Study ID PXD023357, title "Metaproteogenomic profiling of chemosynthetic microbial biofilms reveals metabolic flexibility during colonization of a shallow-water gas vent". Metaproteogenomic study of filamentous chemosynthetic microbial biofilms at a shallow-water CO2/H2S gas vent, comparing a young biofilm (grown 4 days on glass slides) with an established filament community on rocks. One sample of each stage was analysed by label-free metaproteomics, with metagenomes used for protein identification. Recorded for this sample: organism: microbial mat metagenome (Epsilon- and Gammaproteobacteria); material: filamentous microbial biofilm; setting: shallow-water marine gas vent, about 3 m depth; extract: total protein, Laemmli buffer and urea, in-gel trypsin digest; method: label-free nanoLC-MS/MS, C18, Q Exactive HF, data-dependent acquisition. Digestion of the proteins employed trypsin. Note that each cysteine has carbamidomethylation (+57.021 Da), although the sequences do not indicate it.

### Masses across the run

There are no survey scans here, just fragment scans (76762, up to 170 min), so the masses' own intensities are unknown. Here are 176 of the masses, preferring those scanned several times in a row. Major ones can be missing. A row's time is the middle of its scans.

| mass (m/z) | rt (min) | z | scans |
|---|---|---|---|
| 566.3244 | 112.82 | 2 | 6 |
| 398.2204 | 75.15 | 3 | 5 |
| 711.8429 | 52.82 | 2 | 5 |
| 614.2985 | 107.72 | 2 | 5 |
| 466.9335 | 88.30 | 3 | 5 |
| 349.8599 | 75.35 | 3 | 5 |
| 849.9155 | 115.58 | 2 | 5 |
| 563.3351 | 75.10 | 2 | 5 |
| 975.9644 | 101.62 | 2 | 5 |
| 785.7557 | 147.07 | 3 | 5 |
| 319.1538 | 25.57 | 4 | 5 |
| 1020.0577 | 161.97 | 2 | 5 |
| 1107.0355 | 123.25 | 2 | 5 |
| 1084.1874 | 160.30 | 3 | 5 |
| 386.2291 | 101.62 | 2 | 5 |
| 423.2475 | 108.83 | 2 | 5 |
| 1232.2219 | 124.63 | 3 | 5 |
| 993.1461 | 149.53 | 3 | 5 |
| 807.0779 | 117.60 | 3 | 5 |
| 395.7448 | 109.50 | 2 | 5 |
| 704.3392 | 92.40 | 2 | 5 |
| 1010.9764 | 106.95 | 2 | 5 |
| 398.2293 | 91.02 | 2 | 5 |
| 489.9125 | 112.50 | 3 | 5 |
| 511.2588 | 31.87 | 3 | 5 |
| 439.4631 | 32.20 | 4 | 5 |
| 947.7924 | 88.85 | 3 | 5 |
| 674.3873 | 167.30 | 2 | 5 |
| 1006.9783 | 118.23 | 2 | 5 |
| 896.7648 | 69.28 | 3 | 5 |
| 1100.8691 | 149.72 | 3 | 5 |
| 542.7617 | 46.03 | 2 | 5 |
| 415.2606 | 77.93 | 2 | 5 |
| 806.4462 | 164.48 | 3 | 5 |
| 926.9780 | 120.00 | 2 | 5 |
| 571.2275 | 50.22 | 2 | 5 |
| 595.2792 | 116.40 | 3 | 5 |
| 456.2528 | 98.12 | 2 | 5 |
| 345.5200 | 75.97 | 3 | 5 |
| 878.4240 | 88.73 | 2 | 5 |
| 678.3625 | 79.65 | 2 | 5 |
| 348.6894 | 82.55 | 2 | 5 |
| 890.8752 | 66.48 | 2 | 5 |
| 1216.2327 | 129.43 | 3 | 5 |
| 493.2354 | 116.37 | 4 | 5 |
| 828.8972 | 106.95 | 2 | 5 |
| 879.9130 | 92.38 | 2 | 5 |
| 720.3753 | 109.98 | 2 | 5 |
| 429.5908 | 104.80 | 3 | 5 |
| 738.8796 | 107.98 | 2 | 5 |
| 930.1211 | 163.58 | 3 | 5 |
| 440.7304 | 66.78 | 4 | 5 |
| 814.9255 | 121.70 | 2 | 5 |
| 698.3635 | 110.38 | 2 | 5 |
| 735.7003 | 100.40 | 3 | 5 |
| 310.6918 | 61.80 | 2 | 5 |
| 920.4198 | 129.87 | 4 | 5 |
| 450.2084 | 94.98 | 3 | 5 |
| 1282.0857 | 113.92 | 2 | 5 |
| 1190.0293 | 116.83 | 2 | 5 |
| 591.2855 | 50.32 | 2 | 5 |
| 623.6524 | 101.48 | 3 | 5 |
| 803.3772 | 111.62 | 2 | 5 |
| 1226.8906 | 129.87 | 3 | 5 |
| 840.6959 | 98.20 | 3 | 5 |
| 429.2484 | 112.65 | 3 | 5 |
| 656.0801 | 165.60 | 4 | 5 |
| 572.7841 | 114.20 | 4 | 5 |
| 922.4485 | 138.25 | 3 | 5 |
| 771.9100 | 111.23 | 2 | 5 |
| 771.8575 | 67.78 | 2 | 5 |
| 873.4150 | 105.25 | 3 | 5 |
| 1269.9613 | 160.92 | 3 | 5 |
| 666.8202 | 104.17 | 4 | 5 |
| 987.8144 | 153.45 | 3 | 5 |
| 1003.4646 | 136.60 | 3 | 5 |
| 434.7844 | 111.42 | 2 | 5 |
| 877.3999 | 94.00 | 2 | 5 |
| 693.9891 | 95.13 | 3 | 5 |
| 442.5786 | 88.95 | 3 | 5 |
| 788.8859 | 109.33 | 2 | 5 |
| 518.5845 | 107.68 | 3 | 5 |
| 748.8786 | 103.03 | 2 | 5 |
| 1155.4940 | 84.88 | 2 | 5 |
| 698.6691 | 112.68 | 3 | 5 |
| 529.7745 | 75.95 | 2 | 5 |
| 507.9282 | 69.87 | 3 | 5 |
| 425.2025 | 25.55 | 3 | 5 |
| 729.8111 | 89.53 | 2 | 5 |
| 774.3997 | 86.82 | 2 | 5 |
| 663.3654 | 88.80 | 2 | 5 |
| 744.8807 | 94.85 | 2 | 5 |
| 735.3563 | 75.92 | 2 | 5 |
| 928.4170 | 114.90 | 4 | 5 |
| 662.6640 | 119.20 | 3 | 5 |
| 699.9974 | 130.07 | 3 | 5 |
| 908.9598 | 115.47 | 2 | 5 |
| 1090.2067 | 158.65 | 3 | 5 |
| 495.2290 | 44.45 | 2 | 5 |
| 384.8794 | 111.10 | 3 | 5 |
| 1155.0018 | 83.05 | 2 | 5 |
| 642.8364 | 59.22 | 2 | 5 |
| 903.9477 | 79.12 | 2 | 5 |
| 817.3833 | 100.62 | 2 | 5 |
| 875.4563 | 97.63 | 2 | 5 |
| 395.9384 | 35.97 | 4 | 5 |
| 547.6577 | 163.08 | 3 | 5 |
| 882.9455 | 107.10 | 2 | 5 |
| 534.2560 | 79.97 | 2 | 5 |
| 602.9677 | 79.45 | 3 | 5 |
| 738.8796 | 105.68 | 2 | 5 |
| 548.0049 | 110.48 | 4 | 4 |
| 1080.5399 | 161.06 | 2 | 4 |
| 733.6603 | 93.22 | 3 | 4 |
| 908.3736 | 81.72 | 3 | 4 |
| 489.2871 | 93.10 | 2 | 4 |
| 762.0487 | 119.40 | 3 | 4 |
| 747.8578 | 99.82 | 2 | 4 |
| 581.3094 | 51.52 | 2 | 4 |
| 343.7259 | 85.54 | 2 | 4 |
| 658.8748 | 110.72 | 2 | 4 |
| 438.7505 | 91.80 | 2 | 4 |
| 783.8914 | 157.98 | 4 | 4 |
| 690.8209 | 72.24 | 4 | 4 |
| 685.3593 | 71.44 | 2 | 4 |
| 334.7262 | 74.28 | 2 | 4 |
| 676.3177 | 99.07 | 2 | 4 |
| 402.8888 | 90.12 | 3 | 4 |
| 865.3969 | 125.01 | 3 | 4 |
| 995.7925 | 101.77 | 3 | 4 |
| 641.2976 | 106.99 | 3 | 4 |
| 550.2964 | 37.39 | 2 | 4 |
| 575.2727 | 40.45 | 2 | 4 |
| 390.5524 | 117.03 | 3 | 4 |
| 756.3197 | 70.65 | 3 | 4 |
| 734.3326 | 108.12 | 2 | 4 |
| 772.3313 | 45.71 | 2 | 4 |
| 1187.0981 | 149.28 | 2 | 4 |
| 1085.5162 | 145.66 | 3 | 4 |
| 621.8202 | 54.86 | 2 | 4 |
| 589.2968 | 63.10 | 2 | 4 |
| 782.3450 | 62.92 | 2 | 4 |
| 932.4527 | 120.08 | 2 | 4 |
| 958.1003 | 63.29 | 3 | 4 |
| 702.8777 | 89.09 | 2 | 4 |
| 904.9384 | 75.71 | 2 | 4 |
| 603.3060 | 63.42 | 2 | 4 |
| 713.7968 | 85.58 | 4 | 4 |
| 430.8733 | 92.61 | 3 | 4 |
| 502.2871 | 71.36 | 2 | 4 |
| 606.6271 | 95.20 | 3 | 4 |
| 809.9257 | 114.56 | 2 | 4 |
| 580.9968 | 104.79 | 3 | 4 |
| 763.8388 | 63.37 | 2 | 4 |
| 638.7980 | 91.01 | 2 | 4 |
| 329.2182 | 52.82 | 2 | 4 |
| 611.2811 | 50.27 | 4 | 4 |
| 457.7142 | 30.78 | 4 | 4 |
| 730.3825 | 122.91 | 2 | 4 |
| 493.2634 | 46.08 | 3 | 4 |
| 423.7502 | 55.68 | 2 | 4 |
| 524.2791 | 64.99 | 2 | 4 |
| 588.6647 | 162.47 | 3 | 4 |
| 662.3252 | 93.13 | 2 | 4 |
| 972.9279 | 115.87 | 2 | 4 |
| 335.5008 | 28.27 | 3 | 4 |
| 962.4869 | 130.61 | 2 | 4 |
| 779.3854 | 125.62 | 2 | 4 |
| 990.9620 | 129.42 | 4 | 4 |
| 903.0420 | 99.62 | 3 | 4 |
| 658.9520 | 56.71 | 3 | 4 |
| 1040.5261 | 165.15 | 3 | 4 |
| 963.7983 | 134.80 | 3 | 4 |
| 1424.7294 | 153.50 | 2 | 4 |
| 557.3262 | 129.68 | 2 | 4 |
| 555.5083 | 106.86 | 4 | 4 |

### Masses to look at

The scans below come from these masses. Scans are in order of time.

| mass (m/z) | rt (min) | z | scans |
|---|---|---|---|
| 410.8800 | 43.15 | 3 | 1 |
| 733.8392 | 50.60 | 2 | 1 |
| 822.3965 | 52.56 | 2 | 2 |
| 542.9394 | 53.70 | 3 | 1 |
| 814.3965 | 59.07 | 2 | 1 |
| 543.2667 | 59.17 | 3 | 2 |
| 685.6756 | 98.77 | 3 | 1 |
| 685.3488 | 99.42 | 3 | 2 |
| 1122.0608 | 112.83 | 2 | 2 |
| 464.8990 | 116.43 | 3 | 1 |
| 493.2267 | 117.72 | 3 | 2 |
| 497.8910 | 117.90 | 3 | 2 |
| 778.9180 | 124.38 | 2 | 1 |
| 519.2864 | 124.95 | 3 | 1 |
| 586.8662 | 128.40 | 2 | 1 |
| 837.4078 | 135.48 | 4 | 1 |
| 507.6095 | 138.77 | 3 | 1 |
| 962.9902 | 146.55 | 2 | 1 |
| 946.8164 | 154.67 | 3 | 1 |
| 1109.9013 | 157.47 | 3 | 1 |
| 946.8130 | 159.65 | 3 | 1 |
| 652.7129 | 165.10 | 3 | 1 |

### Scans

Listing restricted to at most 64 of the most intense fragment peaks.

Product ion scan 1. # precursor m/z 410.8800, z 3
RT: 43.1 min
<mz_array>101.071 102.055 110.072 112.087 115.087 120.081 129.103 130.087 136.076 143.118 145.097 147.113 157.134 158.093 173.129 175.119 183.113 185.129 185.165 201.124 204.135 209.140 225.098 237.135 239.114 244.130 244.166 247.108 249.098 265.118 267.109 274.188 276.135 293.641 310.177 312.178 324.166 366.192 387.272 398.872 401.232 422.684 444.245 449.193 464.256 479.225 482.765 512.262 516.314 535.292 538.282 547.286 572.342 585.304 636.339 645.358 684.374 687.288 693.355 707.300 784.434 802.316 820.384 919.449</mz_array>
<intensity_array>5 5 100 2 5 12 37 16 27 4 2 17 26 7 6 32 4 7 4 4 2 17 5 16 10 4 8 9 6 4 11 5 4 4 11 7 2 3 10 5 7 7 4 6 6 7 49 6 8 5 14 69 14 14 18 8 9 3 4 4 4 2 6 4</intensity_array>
What each peak is: y1 (175.119), y2 (274.188), y3 (387.272), y4 (516.314), y5 (645.358), y6^2+ (401.232), y7^2+ (482.765), y8^2+ (547.286), b2 (267.109), b4^2+ (293.641), b6^2+ (422.684), b7^2+ (479.225), y1-NH3 (158.093), y6-NH3 (784.434), y8-H2O^2+ (538.282), b2-H2O (249.098), a2 (239.114), E immonium (102.055), H immonium (110.072), R-NH3 immonium (112.087), Y immonium (136.076)
Candidate peptides:
1) HEYREELVR (high, 99%)

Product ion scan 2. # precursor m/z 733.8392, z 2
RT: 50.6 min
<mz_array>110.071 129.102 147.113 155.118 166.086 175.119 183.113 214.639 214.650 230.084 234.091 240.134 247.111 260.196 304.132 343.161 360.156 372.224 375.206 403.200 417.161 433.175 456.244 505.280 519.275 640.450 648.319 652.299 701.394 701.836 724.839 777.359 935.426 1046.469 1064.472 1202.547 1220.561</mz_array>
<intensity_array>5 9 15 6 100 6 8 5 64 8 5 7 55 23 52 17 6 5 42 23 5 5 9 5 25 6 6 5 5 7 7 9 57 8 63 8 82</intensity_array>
What each peak is: -
Candidate peptides: none found

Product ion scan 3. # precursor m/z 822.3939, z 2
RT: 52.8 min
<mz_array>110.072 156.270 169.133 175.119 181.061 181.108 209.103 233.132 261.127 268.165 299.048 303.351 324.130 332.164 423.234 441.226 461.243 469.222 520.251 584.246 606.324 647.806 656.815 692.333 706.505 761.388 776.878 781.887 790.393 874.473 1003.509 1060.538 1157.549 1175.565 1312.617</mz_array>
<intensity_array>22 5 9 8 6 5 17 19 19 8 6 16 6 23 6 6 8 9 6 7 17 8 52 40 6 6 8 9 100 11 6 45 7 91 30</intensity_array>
What each peak is: y1 (175.119), y4 (461.243), y7 (761.388), y8 (874.473), y9 (1003.509), y10 (1060.538), y11 (1175.565), y12 (1312.617), y12^2+ (656.815), y13^2+ (692.333), b2 (261.127), b3 (332.164), b4 (469.222), b5 (584.246), y11-H2O (1157.549), y12-H2O^2+ (647.806), b3-CH4SO (268.165), b5-CH4SO (520.251), a2 (233.132), a4 (441.226), precursor-CH4SO^2+ (790.393), AH-CO internal (181.108), AH internal (209.103), AHN(+0.98) internal (324.130), H immonium (110.072)
Candidate peptides:
1) M(+15.99)IAHN(+0.98)GEINSVTANR (high, 99%)

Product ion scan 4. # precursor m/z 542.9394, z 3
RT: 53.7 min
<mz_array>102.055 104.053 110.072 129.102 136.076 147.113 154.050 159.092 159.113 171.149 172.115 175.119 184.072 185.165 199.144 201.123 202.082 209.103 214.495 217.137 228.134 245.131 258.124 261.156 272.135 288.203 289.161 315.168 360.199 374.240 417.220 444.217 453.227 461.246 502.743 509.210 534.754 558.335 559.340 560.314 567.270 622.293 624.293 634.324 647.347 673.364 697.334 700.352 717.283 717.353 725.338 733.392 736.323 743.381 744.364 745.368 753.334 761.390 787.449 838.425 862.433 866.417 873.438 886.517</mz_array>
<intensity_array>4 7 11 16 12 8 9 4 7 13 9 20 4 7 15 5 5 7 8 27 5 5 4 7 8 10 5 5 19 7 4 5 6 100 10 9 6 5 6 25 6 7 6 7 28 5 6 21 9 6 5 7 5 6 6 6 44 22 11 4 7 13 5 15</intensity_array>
Compared with scan 3, the neutral mass is about 16.98 Da lighter. Shared peaks include that scan's y1, y4 and y7. Moved by the same mass: scan 3's b5 to 567.270.
What each peak is: y1 (175.119), y2 (289.161), y3 (360.199), y4 (461.246), y5 (560.314), y6 (647.347), y7 (761.390), b2 (245.131), b4 (453.227), b5 (567.270), b6 (624.293), b7 (753.334), b8 (866.417), y2-NH3 (272.135), y4-NH3 (444.217), y6-H2O^2+ (315.168), y7-H2O (743.381), y7-NH3 (744.364), a2 (217.137), a7 (725.338), a8 (838.425), NS-H2O internal (184.072), VT internal (201.123), NS internal (202.082), AH internal (209.103), IN internal (228.134), E immonium (102.055), M immonium (104.053), H immonium (110.072)
Candidate peptides:
1) MIAHNGEINSVTANR (high, 99%)

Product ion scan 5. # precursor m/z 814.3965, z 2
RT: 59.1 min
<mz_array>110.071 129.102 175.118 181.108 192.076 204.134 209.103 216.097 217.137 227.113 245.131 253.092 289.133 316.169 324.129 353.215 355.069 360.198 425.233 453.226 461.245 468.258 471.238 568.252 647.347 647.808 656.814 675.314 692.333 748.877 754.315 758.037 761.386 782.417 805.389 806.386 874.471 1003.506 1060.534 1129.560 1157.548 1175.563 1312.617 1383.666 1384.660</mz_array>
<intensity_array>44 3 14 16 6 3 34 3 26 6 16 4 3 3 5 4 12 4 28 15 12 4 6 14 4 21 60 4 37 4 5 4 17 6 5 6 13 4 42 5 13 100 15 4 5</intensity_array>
Compared with scan 4, the neutral mass is about 0.98 Da heavier. Shared peaks include scan 4's b2, b4, y1, y3, y4, y6 and y7. Shifted by that mass: that scan's b5 to 568.252, b7 to 754.315.
What each peak is: y1 (175.118), y3 (360.198), y4 (461.245), y6 (647.347), y7 (761.386), y8 (874.471), y9 (1003.506), y10 (1060.534), y11 (1175.563), y12 (1312.617), y12^2+ (656.814), y13 (1383.666), y13^2+ (692.333), y14^2+ (748.877), b2 (245.131), b3 (316.169), b4 (453.226), b5 (568.252), b7 (754.315), y11-H2O (1157.548), y12-H2O^2+ (647.808), a2 (217.137), a4 (425.233), precursor-H2O^2+ (805.389), AH-CO internal (181.108), AH internal (209.103), HN(+0.98) internal (253.092), AHN(+0.98) internal (324.129), H immonium (110.071), y13 iso1 (1384.660)
Candidate peptides:
1) MIAHN(+0.98)GEINSVTANR (high, 99%)

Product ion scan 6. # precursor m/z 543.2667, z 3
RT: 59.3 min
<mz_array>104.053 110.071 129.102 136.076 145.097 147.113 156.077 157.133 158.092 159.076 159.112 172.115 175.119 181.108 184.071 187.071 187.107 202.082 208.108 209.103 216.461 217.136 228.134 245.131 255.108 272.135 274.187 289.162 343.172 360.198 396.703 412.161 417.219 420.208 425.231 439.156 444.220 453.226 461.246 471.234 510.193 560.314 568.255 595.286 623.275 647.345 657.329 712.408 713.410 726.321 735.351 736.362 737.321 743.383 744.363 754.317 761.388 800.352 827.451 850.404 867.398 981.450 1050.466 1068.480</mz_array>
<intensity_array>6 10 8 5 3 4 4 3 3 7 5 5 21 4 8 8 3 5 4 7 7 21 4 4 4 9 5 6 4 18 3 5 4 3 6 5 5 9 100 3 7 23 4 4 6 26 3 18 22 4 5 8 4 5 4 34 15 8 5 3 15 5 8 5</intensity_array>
Same neutral mass as scan 5, at another charge and at about the same time. The peaks in common include that scan's b4, b5, b7, y1, y3, y4, y6 and y7.
What each peak is: y1 (175.119), y2 (289.162), y3 (360.198), y4 (461.246), y5 (560.314), y6 (647.345), y7 (761.388), b2 (245.131), b4 (453.226), b5 (568.255), b7 (754.317), b8 (867.398), b9 (981.450), b10 (1068.480), y1-NH3 (158.092), y2-NH3 (272.135), y3-NH3 (343.172), y4-NH3 (444.220), y7-H2O (743.383), y7-NH3 (744.363), b10-H2O (1050.466), a2 (217.136), a4 (425.231), a7 (726.321), GE-CO internal (159.076), SV-CO internal (159.112), AH-CO internal (181.108), NS-H2O internal (184.071), GE internal (187.071), SV internal (187.107), NS internal (202.082), AH internal (209.103), IN internal (228.134), HN(+0.98)GE internal (439.156), M immonium (104.053), H immonium (110.071)
Candidate peptides:
1) MIAHN(+0.98)GEINSVTANR (high, 98%)

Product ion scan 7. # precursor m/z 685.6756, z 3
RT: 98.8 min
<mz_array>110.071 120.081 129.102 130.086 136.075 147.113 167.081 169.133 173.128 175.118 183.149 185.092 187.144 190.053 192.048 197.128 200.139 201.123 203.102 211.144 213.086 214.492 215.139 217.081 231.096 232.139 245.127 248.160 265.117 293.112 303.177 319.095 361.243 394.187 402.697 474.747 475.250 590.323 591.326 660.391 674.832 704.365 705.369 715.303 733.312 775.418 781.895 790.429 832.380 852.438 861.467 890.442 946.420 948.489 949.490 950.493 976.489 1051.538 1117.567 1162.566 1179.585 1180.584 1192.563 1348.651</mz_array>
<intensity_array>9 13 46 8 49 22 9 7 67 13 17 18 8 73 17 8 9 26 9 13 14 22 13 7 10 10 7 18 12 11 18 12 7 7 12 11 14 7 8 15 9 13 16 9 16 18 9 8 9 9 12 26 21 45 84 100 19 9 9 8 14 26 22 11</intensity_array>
What each peak is: y1 (147.113), y7 (790.429), y8 (861.467), y9 (976.489), y11 (1192.563), y13 (1348.651), y13^2+ (674.832), y15^2+ (781.895), b2 (201.123), y1-H2O (129.102), y1-NH3 (130.086), a2 (173.128), Y immonium (136.075)
Candidate peptides:
1) SLYETLGVSEN(+0.98)ASADEIKK (high, 99%)

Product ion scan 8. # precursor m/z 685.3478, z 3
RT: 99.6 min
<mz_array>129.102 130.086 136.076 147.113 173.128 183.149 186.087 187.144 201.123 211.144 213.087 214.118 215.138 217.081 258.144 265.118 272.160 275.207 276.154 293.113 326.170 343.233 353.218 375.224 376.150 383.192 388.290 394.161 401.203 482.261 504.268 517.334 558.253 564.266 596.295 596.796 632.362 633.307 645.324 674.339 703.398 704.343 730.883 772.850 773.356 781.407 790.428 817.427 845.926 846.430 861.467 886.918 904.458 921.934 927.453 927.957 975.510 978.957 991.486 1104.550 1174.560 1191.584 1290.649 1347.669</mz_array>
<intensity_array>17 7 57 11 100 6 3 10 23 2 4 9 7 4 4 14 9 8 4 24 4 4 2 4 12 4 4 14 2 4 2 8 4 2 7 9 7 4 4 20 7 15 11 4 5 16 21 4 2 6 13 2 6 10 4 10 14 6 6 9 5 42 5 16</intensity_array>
Compared with scan 7, this peptide measures about 0.98 Da lighter. Shared peaks include scan 7's b2, y1, y7 and y8. Moved by the same mass, divided by the ion's charge: that scan's y9 to 975.510, y11 to 1191.584, y13 to 1347.669, y13^2+ to 674.339, y15^2+ to 781.407.
What each peak is: y1 (147.113), y2 (275.207), y3 (388.290), y4 (517.334), y5 (632.362), y6 (703.398), y7 (790.428), y8 (861.467), y9 (975.510), y10 (1104.550), y11 (1191.584), y11^2+ (596.295), y12 (1290.649), y13 (1347.669), y13^2+ (674.339), y14^2+ (730.883), y15^2+ (781.407), y16^2+ (845.926), y17^2+ (927.453), b2 (201.123), y1-H2O (129.102), y1-NH3 (130.086), y11-NH3 (1174.560), a2 (173.128), NA internal (186.087), TL-CO internal (187.144), TL internal (215.138), SE internal (217.081), YE-CO internal (265.118), TLG internal (272.160), YE internal (293.113), YET-H2O internal (376.150), YET internal (394.161), ETLG internal (401.203), Y immonium (136.076), y11^2+ iso1 (596.796), y17^2+ iso1 (927.957)
Candidate peptides:
1) SLYETLGVSENASADEIKK (high, 99%)

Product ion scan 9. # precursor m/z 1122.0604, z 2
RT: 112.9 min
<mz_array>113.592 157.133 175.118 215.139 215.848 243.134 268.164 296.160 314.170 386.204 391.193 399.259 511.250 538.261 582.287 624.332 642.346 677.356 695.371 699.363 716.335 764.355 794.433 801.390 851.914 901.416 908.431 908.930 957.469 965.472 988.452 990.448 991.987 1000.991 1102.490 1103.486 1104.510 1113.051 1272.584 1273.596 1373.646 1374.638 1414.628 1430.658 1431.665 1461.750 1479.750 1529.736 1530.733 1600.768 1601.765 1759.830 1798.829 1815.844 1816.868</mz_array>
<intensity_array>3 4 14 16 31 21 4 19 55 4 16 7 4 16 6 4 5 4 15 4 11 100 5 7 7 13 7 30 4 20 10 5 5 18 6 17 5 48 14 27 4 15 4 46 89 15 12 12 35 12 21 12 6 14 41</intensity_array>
What each peak is: y1 (175.118), y3 (391.193), y4 (538.261), y6 (764.355), y7 (901.416), y8 (988.452), y9 (1103.486), y11 (1273.596), y12 (1374.638), y13 (1431.665), y13^2+ (716.335), y14 (1530.733), y15 (1601.765), y15^2+ (801.390), y16^2+ (851.914), y17 (1759.830), y18 (1816.868), y18^2+ (908.930), y19^2+ (965.472), y20^2+ (1000.991), b2 (243.134), b3 (314.170), b7 (642.346), b16 (1479.750), y13-NH3 (1414.628), y18-H2O (1798.829), y20-H2O^2+ (991.987), b3-H2O (296.160), b7-H2O (624.332), b8-H2O (695.371), b9-H2O (794.433), b16-H2O (1461.750), a2 (215.139), precursor-H2O^2+ (1113.051)
Candidate peptides:
1) EIAIGGTAVGTGLN(+0.98)SHPEFSER (medium, 65%)
2) EIAIGGTAVGTGLNSHPEFSER with an M+1 precursor (very low, 10%)
3) EIAIGGTAVGTGINSHPEFSER with an M+1 precursor (very low, 10%)

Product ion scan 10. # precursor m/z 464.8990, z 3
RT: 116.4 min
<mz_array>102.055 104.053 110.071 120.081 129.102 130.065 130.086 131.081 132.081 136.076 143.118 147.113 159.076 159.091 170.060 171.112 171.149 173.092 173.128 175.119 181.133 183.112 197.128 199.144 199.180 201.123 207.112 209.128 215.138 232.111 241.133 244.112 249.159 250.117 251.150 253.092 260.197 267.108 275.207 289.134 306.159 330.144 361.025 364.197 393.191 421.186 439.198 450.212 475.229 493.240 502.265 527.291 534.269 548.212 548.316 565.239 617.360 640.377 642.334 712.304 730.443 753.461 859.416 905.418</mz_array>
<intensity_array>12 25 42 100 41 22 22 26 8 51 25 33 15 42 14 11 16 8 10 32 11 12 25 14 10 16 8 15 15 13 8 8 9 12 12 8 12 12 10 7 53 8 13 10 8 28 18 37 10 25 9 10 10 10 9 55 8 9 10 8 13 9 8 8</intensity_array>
What each peak is: y1 (175.119), y2 (306.159), y3 (421.186), y4 (534.269), b4 (502.265), b7 (859.416), y2-NH3 (289.134), b2-NH3 (209.128), E immonium (102.055), M immonium (104.053), F immonium (120.081)
Candidate peptides:
1) KPFELDELDMR (high, 99%)

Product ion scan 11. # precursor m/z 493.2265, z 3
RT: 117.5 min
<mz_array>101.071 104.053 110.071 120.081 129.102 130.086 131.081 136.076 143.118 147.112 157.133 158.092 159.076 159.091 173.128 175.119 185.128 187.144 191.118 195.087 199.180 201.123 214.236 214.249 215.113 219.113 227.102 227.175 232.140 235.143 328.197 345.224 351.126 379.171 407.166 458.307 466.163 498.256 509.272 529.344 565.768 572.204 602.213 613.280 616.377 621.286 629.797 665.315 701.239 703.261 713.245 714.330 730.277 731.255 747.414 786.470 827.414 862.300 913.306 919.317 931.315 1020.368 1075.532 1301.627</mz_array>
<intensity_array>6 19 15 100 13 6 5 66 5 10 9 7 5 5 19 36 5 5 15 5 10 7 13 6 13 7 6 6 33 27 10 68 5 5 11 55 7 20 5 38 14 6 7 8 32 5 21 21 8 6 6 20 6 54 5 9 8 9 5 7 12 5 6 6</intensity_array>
What each peak is: y1 (175.119), y2 (232.140), y3 (345.224), y4 (458.307), y5 (529.344), y6 (616.377), y7 (747.414), b2 (219.113), b7 (731.255), b8 (862.300), b10 (1020.368), y1-NH3 (158.092), y2-NH3 (215.113), y3-NH3 (328.197), b7-H2O (713.245), b9-H2O (931.315), a2 (191.118), a7 (703.261), SA-CO internal (131.081), AL-CO internal (157.133), SA internal (159.076), AL internal (185.128), LL-CO internal (199.180), LL internal (227.175), Q immonium (101.071), M immonium (104.053), F immonium (120.081)
Candidate peptides:
1) FAQSGSEMSALLGR + an aluminium ion in place of three protons (+23.958 Da) (site open) (fairly high, 90%)

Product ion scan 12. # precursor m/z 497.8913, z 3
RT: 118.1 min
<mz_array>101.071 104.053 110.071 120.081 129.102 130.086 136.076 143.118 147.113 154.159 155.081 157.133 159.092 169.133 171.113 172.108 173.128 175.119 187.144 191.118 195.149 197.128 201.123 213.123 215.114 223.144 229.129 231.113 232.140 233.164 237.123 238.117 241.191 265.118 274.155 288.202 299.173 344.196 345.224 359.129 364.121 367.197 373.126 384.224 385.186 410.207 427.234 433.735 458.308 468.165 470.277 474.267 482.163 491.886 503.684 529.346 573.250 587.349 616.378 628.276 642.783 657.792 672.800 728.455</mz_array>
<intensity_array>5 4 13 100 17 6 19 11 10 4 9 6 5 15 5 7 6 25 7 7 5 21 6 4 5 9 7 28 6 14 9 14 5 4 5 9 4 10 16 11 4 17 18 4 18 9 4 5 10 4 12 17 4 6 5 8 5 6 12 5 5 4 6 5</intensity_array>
Against scan 11, the neutral mass is about 13.99 Da heavier. The peaks in common include that scan's y1, y2, y3, y4, y5 and y6.
What each peak is: y1 (175.119), y2 (232.140), y3 (345.224), y4 (458.308), y5 (529.346), y6 (616.378), y11^2+ (573.250), y13^2+ (672.800), y2-NH3 (215.114), y12-H2O^2+ (628.276), a2 (191.118), precursor-H2O^3+ (491.886), Q immonium (101.071), M immonium (104.053), F immonium (120.081)
Candidate peptides:
1) FAQSGSEMSALLGR + a calcium ion in place of two protons (+37.947 Da) (site open) (fairly high, 90%)

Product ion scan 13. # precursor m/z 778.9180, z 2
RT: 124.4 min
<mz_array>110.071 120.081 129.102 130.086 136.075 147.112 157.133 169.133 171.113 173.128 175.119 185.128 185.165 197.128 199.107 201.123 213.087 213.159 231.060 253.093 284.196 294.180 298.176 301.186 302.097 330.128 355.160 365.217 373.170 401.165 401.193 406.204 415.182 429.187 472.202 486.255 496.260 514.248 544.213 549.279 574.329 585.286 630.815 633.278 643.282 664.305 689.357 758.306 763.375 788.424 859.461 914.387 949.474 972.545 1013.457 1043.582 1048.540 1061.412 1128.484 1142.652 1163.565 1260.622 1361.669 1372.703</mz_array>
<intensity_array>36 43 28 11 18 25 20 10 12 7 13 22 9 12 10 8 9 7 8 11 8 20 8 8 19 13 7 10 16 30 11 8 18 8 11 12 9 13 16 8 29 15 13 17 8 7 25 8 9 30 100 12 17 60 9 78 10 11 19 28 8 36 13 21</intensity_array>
What each peak is: y1 (175.119), y5 (574.329), y6 (689.357), y7 (788.424), y8 (859.461), y9 (972.545), y10 (1043.582), y11 (1142.652), y13 (1372.703), b2 (185.128), b4 (415.182), b5 (514.248), b6 (585.286), a2 (157.133), a5 (486.255), VA internal (171.113), N(+0.98)D internal (231.060), VAI internal (284.196), AN(+0.98)D internal (302.097), N(+0.98)DV internal (330.128), AN(+0.98)DV internal (401.165)
Candidate peptides:
1) IAN(+0.98)DVAIAVDQLGTR (high, 98%)

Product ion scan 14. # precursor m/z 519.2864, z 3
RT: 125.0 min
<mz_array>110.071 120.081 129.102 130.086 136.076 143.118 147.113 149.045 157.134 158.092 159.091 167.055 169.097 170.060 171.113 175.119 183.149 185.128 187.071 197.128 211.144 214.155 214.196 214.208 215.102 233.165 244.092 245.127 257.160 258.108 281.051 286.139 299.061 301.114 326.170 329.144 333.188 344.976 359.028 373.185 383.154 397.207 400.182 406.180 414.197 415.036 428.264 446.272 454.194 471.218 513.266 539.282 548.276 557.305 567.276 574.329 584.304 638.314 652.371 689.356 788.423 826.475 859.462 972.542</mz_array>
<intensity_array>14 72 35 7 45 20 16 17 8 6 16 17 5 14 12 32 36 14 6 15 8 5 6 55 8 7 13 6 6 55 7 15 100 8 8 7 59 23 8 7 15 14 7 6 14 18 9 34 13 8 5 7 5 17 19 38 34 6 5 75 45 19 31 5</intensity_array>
Relative to scan 13, the neutral mass is about 0.98 Da lighter. Shared peaks include that scan's b2, y1, y5, y6, y7, y8 and y9. Moved by the same mass: that scan's b4 to 414.197, b5 to 513.266, b6 to 584.304.
What each peak is: y1 (175.119), y3 (333.188), y4 (446.272), y5 (574.329), y6 (689.356), y7 (788.423), y8 (859.462), y9 (972.542), b2 (185.128), b4 (414.197), b5 (513.266), b6 (584.304), y1-NH3 (158.092), y4-H2O (428.264), y5-NH3 (557.305), b6-NH3 (567.276), a2 (157.134), DVA internal (286.139), AND internal (301.114), NDV internal (329.144), ANDV internal (400.182)
Candidate peptides:
1) IANDVAIAVDQLGTR (high, 99%)

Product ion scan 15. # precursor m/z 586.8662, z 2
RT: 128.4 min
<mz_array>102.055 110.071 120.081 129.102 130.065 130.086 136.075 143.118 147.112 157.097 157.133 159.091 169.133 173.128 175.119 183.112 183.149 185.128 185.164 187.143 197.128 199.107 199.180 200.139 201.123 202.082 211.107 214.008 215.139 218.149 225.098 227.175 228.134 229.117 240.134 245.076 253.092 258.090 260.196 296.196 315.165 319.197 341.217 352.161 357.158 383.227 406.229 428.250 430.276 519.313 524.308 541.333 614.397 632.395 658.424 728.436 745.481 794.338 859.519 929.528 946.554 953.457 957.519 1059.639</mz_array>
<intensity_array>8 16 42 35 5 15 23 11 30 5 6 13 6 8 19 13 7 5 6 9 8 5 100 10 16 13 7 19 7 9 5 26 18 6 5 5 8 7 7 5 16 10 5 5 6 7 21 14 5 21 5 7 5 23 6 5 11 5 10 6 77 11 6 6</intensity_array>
What each peak is: y1 (147.112), y2 (218.149), y3 (319.197), y4 (406.229), y5 (519.313), y6 (632.395), y7 (745.481), y8 (859.519), y9 (946.554), y10 (1059.639), b2 (227.175), b4 (428.250), b5 (541.333), y1-H2O (129.102), y1-NH3 (130.086), y2-H2O (200.139), y2-NH3 (201.123), y9-NH3 (929.528), b3-H2O (296.196), b5-NH3 (524.308), a2 (199.180), SN internal (202.082), NL internal (228.134), ISN internal (315.165), NLL internal (341.217)
Candidate peptides:
1) LISNLLLSTAK (high, 99%)

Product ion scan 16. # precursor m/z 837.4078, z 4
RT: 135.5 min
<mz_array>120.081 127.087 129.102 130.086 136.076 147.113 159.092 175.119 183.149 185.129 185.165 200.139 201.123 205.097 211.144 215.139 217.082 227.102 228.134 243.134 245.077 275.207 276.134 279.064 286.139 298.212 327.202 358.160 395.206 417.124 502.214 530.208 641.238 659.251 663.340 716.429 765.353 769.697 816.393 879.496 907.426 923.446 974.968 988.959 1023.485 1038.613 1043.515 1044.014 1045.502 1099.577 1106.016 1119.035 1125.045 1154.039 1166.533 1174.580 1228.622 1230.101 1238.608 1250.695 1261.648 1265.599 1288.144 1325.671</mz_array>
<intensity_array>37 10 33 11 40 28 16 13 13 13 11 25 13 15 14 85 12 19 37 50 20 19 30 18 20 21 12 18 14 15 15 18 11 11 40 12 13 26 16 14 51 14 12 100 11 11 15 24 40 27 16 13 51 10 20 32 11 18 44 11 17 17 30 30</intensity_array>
What each peak is: -
Candidate peptides: no confident match

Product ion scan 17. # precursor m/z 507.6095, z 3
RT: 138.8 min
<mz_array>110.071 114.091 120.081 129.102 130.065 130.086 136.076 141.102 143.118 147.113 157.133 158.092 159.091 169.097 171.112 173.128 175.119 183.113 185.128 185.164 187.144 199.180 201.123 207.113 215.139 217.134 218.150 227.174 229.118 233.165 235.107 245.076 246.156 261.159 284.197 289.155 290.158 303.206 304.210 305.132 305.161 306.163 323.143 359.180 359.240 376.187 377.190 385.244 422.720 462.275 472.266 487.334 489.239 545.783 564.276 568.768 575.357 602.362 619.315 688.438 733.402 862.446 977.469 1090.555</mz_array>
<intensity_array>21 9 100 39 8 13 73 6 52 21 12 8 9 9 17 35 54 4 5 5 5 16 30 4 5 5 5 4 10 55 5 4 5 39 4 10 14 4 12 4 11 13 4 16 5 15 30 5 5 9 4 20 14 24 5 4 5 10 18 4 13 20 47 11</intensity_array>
What each peak is: y1 (175.119), y2 (246.156), y3 (359.240), y4 (487.334), y5 (602.362), y6 (733.402), y7 (862.446), y8 (977.469), y8^2+ (489.239), y9 (1090.555), y9^2+ (545.783), y10^2+ (619.315), b2 (171.112), b3 (284.197), y1-NH3 (158.092), y7-H2O^2+ (422.720), a2 (143.118), IA-CO internal (157.133), IA internal (185.128), II-CO internal (199.180), ID-CO internal (201.123), II internal (227.174), ID internal (229.118), IF-CO internal (233.165), DE internal (245.076), IF internal (261.159), FID internal (376.187), F immonium (120.081)
Candidate peptides:
1) GIIFIDEMDKIAR (high, 99%)

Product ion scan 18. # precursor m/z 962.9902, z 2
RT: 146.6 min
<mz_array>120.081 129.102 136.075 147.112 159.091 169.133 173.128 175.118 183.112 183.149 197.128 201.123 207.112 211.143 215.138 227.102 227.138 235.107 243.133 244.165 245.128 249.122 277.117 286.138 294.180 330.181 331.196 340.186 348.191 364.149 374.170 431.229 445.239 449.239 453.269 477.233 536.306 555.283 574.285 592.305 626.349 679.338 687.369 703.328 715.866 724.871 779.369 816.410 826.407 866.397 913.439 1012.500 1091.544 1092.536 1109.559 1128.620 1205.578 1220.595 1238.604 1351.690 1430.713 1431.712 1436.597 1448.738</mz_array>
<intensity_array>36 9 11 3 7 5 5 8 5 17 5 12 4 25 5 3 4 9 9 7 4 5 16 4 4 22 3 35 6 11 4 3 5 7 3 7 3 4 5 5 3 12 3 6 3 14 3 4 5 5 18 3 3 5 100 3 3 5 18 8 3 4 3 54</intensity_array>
What each peak is: y1 (147.112), y2 (244.165), y3 (331.196), y4 (445.239), y5 (592.305), y6 (679.338), y7 (826.407), y8 (913.439), y9 (1012.500), y10 (1109.559), y10^2+ (555.283), y11 (1238.604), y12 (1351.690), y13 (1448.738), y13^2+ (724.871), b2 (201.123), b3 (348.191), b4 (477.233), b5 (574.285), b6 (687.369), b7 (816.410), y1-H2O (129.102), y2-NH3 (227.138), y10-H2O (1091.544), y10-NH3 (1092.536), y11-H2O (1220.595), y13-NH3 (1431.712), y13-H2O^2+ (715.866), b2-H2O (183.112), b3-H2O (330.181), a2 (173.128), a4 (449.239), PV-CO internal (169.133), PL-CO internal (183.149), PV internal (197.128), SF-CO internal (207.112), PL internal (211.143), LE-CO internal (215.138), EP internal (227.102), SF internal (235.107), LE internal (243.133), FE-CO internal (249.122), FE internal (277.117), EPL internal (340.186), SFE internal (364.149), FEP internal (374.170), PVSF internal (431.229), PLEPV internal (536.306), F immonium (120.081)
Candidate peptides:
1) LSFEPLEPVSFSFNSPK (high, 99%)

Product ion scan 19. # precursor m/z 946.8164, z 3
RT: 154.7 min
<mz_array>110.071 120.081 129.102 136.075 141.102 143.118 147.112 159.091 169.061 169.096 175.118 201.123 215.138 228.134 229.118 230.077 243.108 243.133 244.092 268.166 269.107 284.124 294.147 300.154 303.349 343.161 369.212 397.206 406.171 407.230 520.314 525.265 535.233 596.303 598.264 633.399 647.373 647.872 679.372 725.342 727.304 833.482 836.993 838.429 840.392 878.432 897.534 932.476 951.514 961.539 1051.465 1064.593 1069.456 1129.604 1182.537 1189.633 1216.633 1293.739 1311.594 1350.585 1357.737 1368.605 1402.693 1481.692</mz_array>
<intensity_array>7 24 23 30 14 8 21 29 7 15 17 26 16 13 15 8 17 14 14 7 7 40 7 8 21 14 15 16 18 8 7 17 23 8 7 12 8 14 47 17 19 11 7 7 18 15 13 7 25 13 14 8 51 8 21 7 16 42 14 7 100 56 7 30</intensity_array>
What each peak is: y1 (147.112), y2 (294.147), y3 (407.230), y4 (520.314), y5 (633.399), y7 (833.482), y8 (961.539), y10 (1189.633), y12 (1357.737), y12^2+ (679.372), b2 (269.107), b6 (727.304), b7 (840.392), b9 (1069.456), b9^2+ (535.233), b10 (1182.537), b11 (1311.594), b12 (1368.605), b13 (1481.692), y1-H2O (129.102), y8-CH4SO (897.534), y12-CH4SO (1293.739), y12-CH4SO^2+ (647.373), b12-H2O (1350.585), PA-CO internal (141.102), PA internal (169.096), DL-CO internal (201.123), TL internal (215.138), LN internal (228.134), DL internal (229.118), ND internal (230.077), LE internal (243.133), GIP internal (268.166), PAD internal (284.124), LEG internal (300.154), DLN internal (343.161), EGIP internal (397.206), PADIQ internal (525.265), PADIQA internal (596.303), H immonium (110.071)
Candidate peptides:
1) MHTLEDLNDLEGIPADIQAELLLM(+15.99)K (low, 50%)
2) MHTLEDLNDLEGIPADLQAELLLM(+15.99)K (low, 50%)
These differ only by I and L, which have the same mass.

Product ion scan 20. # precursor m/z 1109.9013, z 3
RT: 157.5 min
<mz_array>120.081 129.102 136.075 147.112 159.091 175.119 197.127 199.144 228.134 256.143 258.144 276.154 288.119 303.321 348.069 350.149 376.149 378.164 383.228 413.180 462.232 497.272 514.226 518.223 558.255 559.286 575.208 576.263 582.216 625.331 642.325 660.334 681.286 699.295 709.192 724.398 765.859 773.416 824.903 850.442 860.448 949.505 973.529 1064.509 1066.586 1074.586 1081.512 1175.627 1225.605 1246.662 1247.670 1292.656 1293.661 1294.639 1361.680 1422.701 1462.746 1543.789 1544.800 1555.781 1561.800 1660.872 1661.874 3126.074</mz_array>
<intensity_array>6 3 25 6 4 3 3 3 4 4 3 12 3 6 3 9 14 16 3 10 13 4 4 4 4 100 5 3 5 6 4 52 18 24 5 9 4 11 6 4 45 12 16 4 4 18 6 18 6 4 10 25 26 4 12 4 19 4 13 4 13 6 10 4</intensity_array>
What each peak is: y1 (147.112), y2 (276.154), y3 (462.232), y4 (559.286), y5 (660.334), y6 (773.416), y7 (860.448), y8 (973.529), y9 (1074.586), y10 (1175.627), y11 (1246.662), y12 (1361.680), y13 (1462.746), y14 (1561.800), y15 (1660.872), b3 (378.164), b6 (699.295), b10 (1081.512), b13 (1422.701), y1-H2O (129.102), y2-H2O (258.144), y5-H2O (642.325), y14-H2O (1543.789), b6-H2O (681.286), VV internal (199.144), LN internal (228.134), TDA internal (288.119), PTAL internal (383.228), PWE internal (413.180), PTALN internal (497.272), TPWE internal (514.226), PTALNQ internal (625.331), Y immonium (136.075), W immonium (159.091), y11 iso1 (1247.670), y14-H2O iso1 (1544.800), y15 iso1 (1661.874)
Candidate peptides:
1) VDYYGTPTALNQVGSVVVTDATTISITPWEK with an M+2 precursor (high, 99%)

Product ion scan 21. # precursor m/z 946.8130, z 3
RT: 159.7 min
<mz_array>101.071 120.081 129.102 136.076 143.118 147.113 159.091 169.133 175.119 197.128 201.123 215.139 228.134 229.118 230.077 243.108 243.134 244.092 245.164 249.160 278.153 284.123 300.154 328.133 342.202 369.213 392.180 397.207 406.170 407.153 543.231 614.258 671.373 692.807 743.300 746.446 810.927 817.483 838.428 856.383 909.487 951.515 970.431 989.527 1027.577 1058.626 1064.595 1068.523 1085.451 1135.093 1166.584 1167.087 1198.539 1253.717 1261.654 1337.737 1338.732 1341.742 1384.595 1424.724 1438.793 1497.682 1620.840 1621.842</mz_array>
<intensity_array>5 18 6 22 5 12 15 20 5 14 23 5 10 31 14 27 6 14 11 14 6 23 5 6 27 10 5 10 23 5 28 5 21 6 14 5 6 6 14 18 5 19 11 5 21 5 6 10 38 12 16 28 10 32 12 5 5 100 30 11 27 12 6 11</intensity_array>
What each peak is: y1 (147.113), y2 (278.153), y6 (746.446), y7 (817.483), y9 (1058.626), y12 (1341.742), y12^2+ (671.373), b6 (743.300), b7 (856.383), b8 (970.431), b9 (1085.451), b9^2+ (543.231), b10 (1198.539), b12 (1384.595), b12^2+ (692.807), b13 (1497.682), y1-H2O (129.102), PAD internal (284.123), LEG internal (300.154), EGIP internal (397.207), Q immonium (101.071)
Candidate peptides:
1) M(+15.99)HTLEDLNDLEGIPADIQAELLLMK (low, 50%)
2) M(+15.99)HTLEDLNDLEGIPADLQAELLLMK (low, 50%)
These differ only by I and L, which have the same mass.

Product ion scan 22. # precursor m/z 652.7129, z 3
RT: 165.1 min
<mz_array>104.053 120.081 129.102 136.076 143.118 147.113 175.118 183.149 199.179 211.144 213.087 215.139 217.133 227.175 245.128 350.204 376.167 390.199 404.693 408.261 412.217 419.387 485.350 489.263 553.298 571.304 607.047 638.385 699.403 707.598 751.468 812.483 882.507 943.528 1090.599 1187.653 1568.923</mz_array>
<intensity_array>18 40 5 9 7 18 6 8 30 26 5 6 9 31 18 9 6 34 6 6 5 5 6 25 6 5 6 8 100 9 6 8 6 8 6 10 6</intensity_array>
What each peak is: -
Candidate peptides: no peptide assigned

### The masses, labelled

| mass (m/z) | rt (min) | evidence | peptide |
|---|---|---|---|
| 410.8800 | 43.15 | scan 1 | HEYREELVR |
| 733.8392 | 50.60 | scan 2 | unknown |
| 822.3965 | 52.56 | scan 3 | M(+15.99)IAHN(+0.98)GEINSVTANR |
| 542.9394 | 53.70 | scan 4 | MIAHNGEINSVTANR |
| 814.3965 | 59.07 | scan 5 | MIAHN(+0.98)GEINSVTANR |
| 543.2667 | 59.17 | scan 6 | MIAHN(+0.98)GEINSVTANR |
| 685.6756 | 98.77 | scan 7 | SLYETLGVSEN(+0.98)ASADEIKK |
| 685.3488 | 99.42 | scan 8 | SLYETLGVSENASADEIKK |
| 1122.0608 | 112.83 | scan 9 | EIAIGGTAVGTGLN(+0.98)SHPEFSER (I or L uncertain) |
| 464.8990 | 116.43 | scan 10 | KPFELDELDMR |
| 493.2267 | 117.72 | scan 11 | FAQSGSEMSALLGR plus an aluminium ion in place of three protons (+23.958 Da), site not determined |
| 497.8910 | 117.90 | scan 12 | FAQSGSEMSALLGR and a calcium ion in place of two protons (+37.947 Da), position not fixed by the fragments |
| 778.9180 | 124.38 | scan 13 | IAN(+0.98)DVAIAVDQLGTR |
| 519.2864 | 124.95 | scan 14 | IANDVAIAVDQLGTR |
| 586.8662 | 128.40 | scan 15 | LISNLLLSTAK |
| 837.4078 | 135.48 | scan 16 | unknown |
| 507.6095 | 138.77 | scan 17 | GIIFIDEMDKIAR |
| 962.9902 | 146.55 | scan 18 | LSFEPLEPVSFSFNSPK |
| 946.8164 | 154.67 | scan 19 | MHTLEDLNDLEGIPADIQAELLLM(+15.99)K (I or L uncertain) |
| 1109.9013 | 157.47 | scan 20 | VDYYGTPTALNQVGSVVVTDATTISITPWEK with an M+2 precursor |
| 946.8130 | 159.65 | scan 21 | M(+15.99)HTLEDLNDLEGIPADIQAELLLMK (I or L uncertain) |
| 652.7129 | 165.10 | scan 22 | unknown |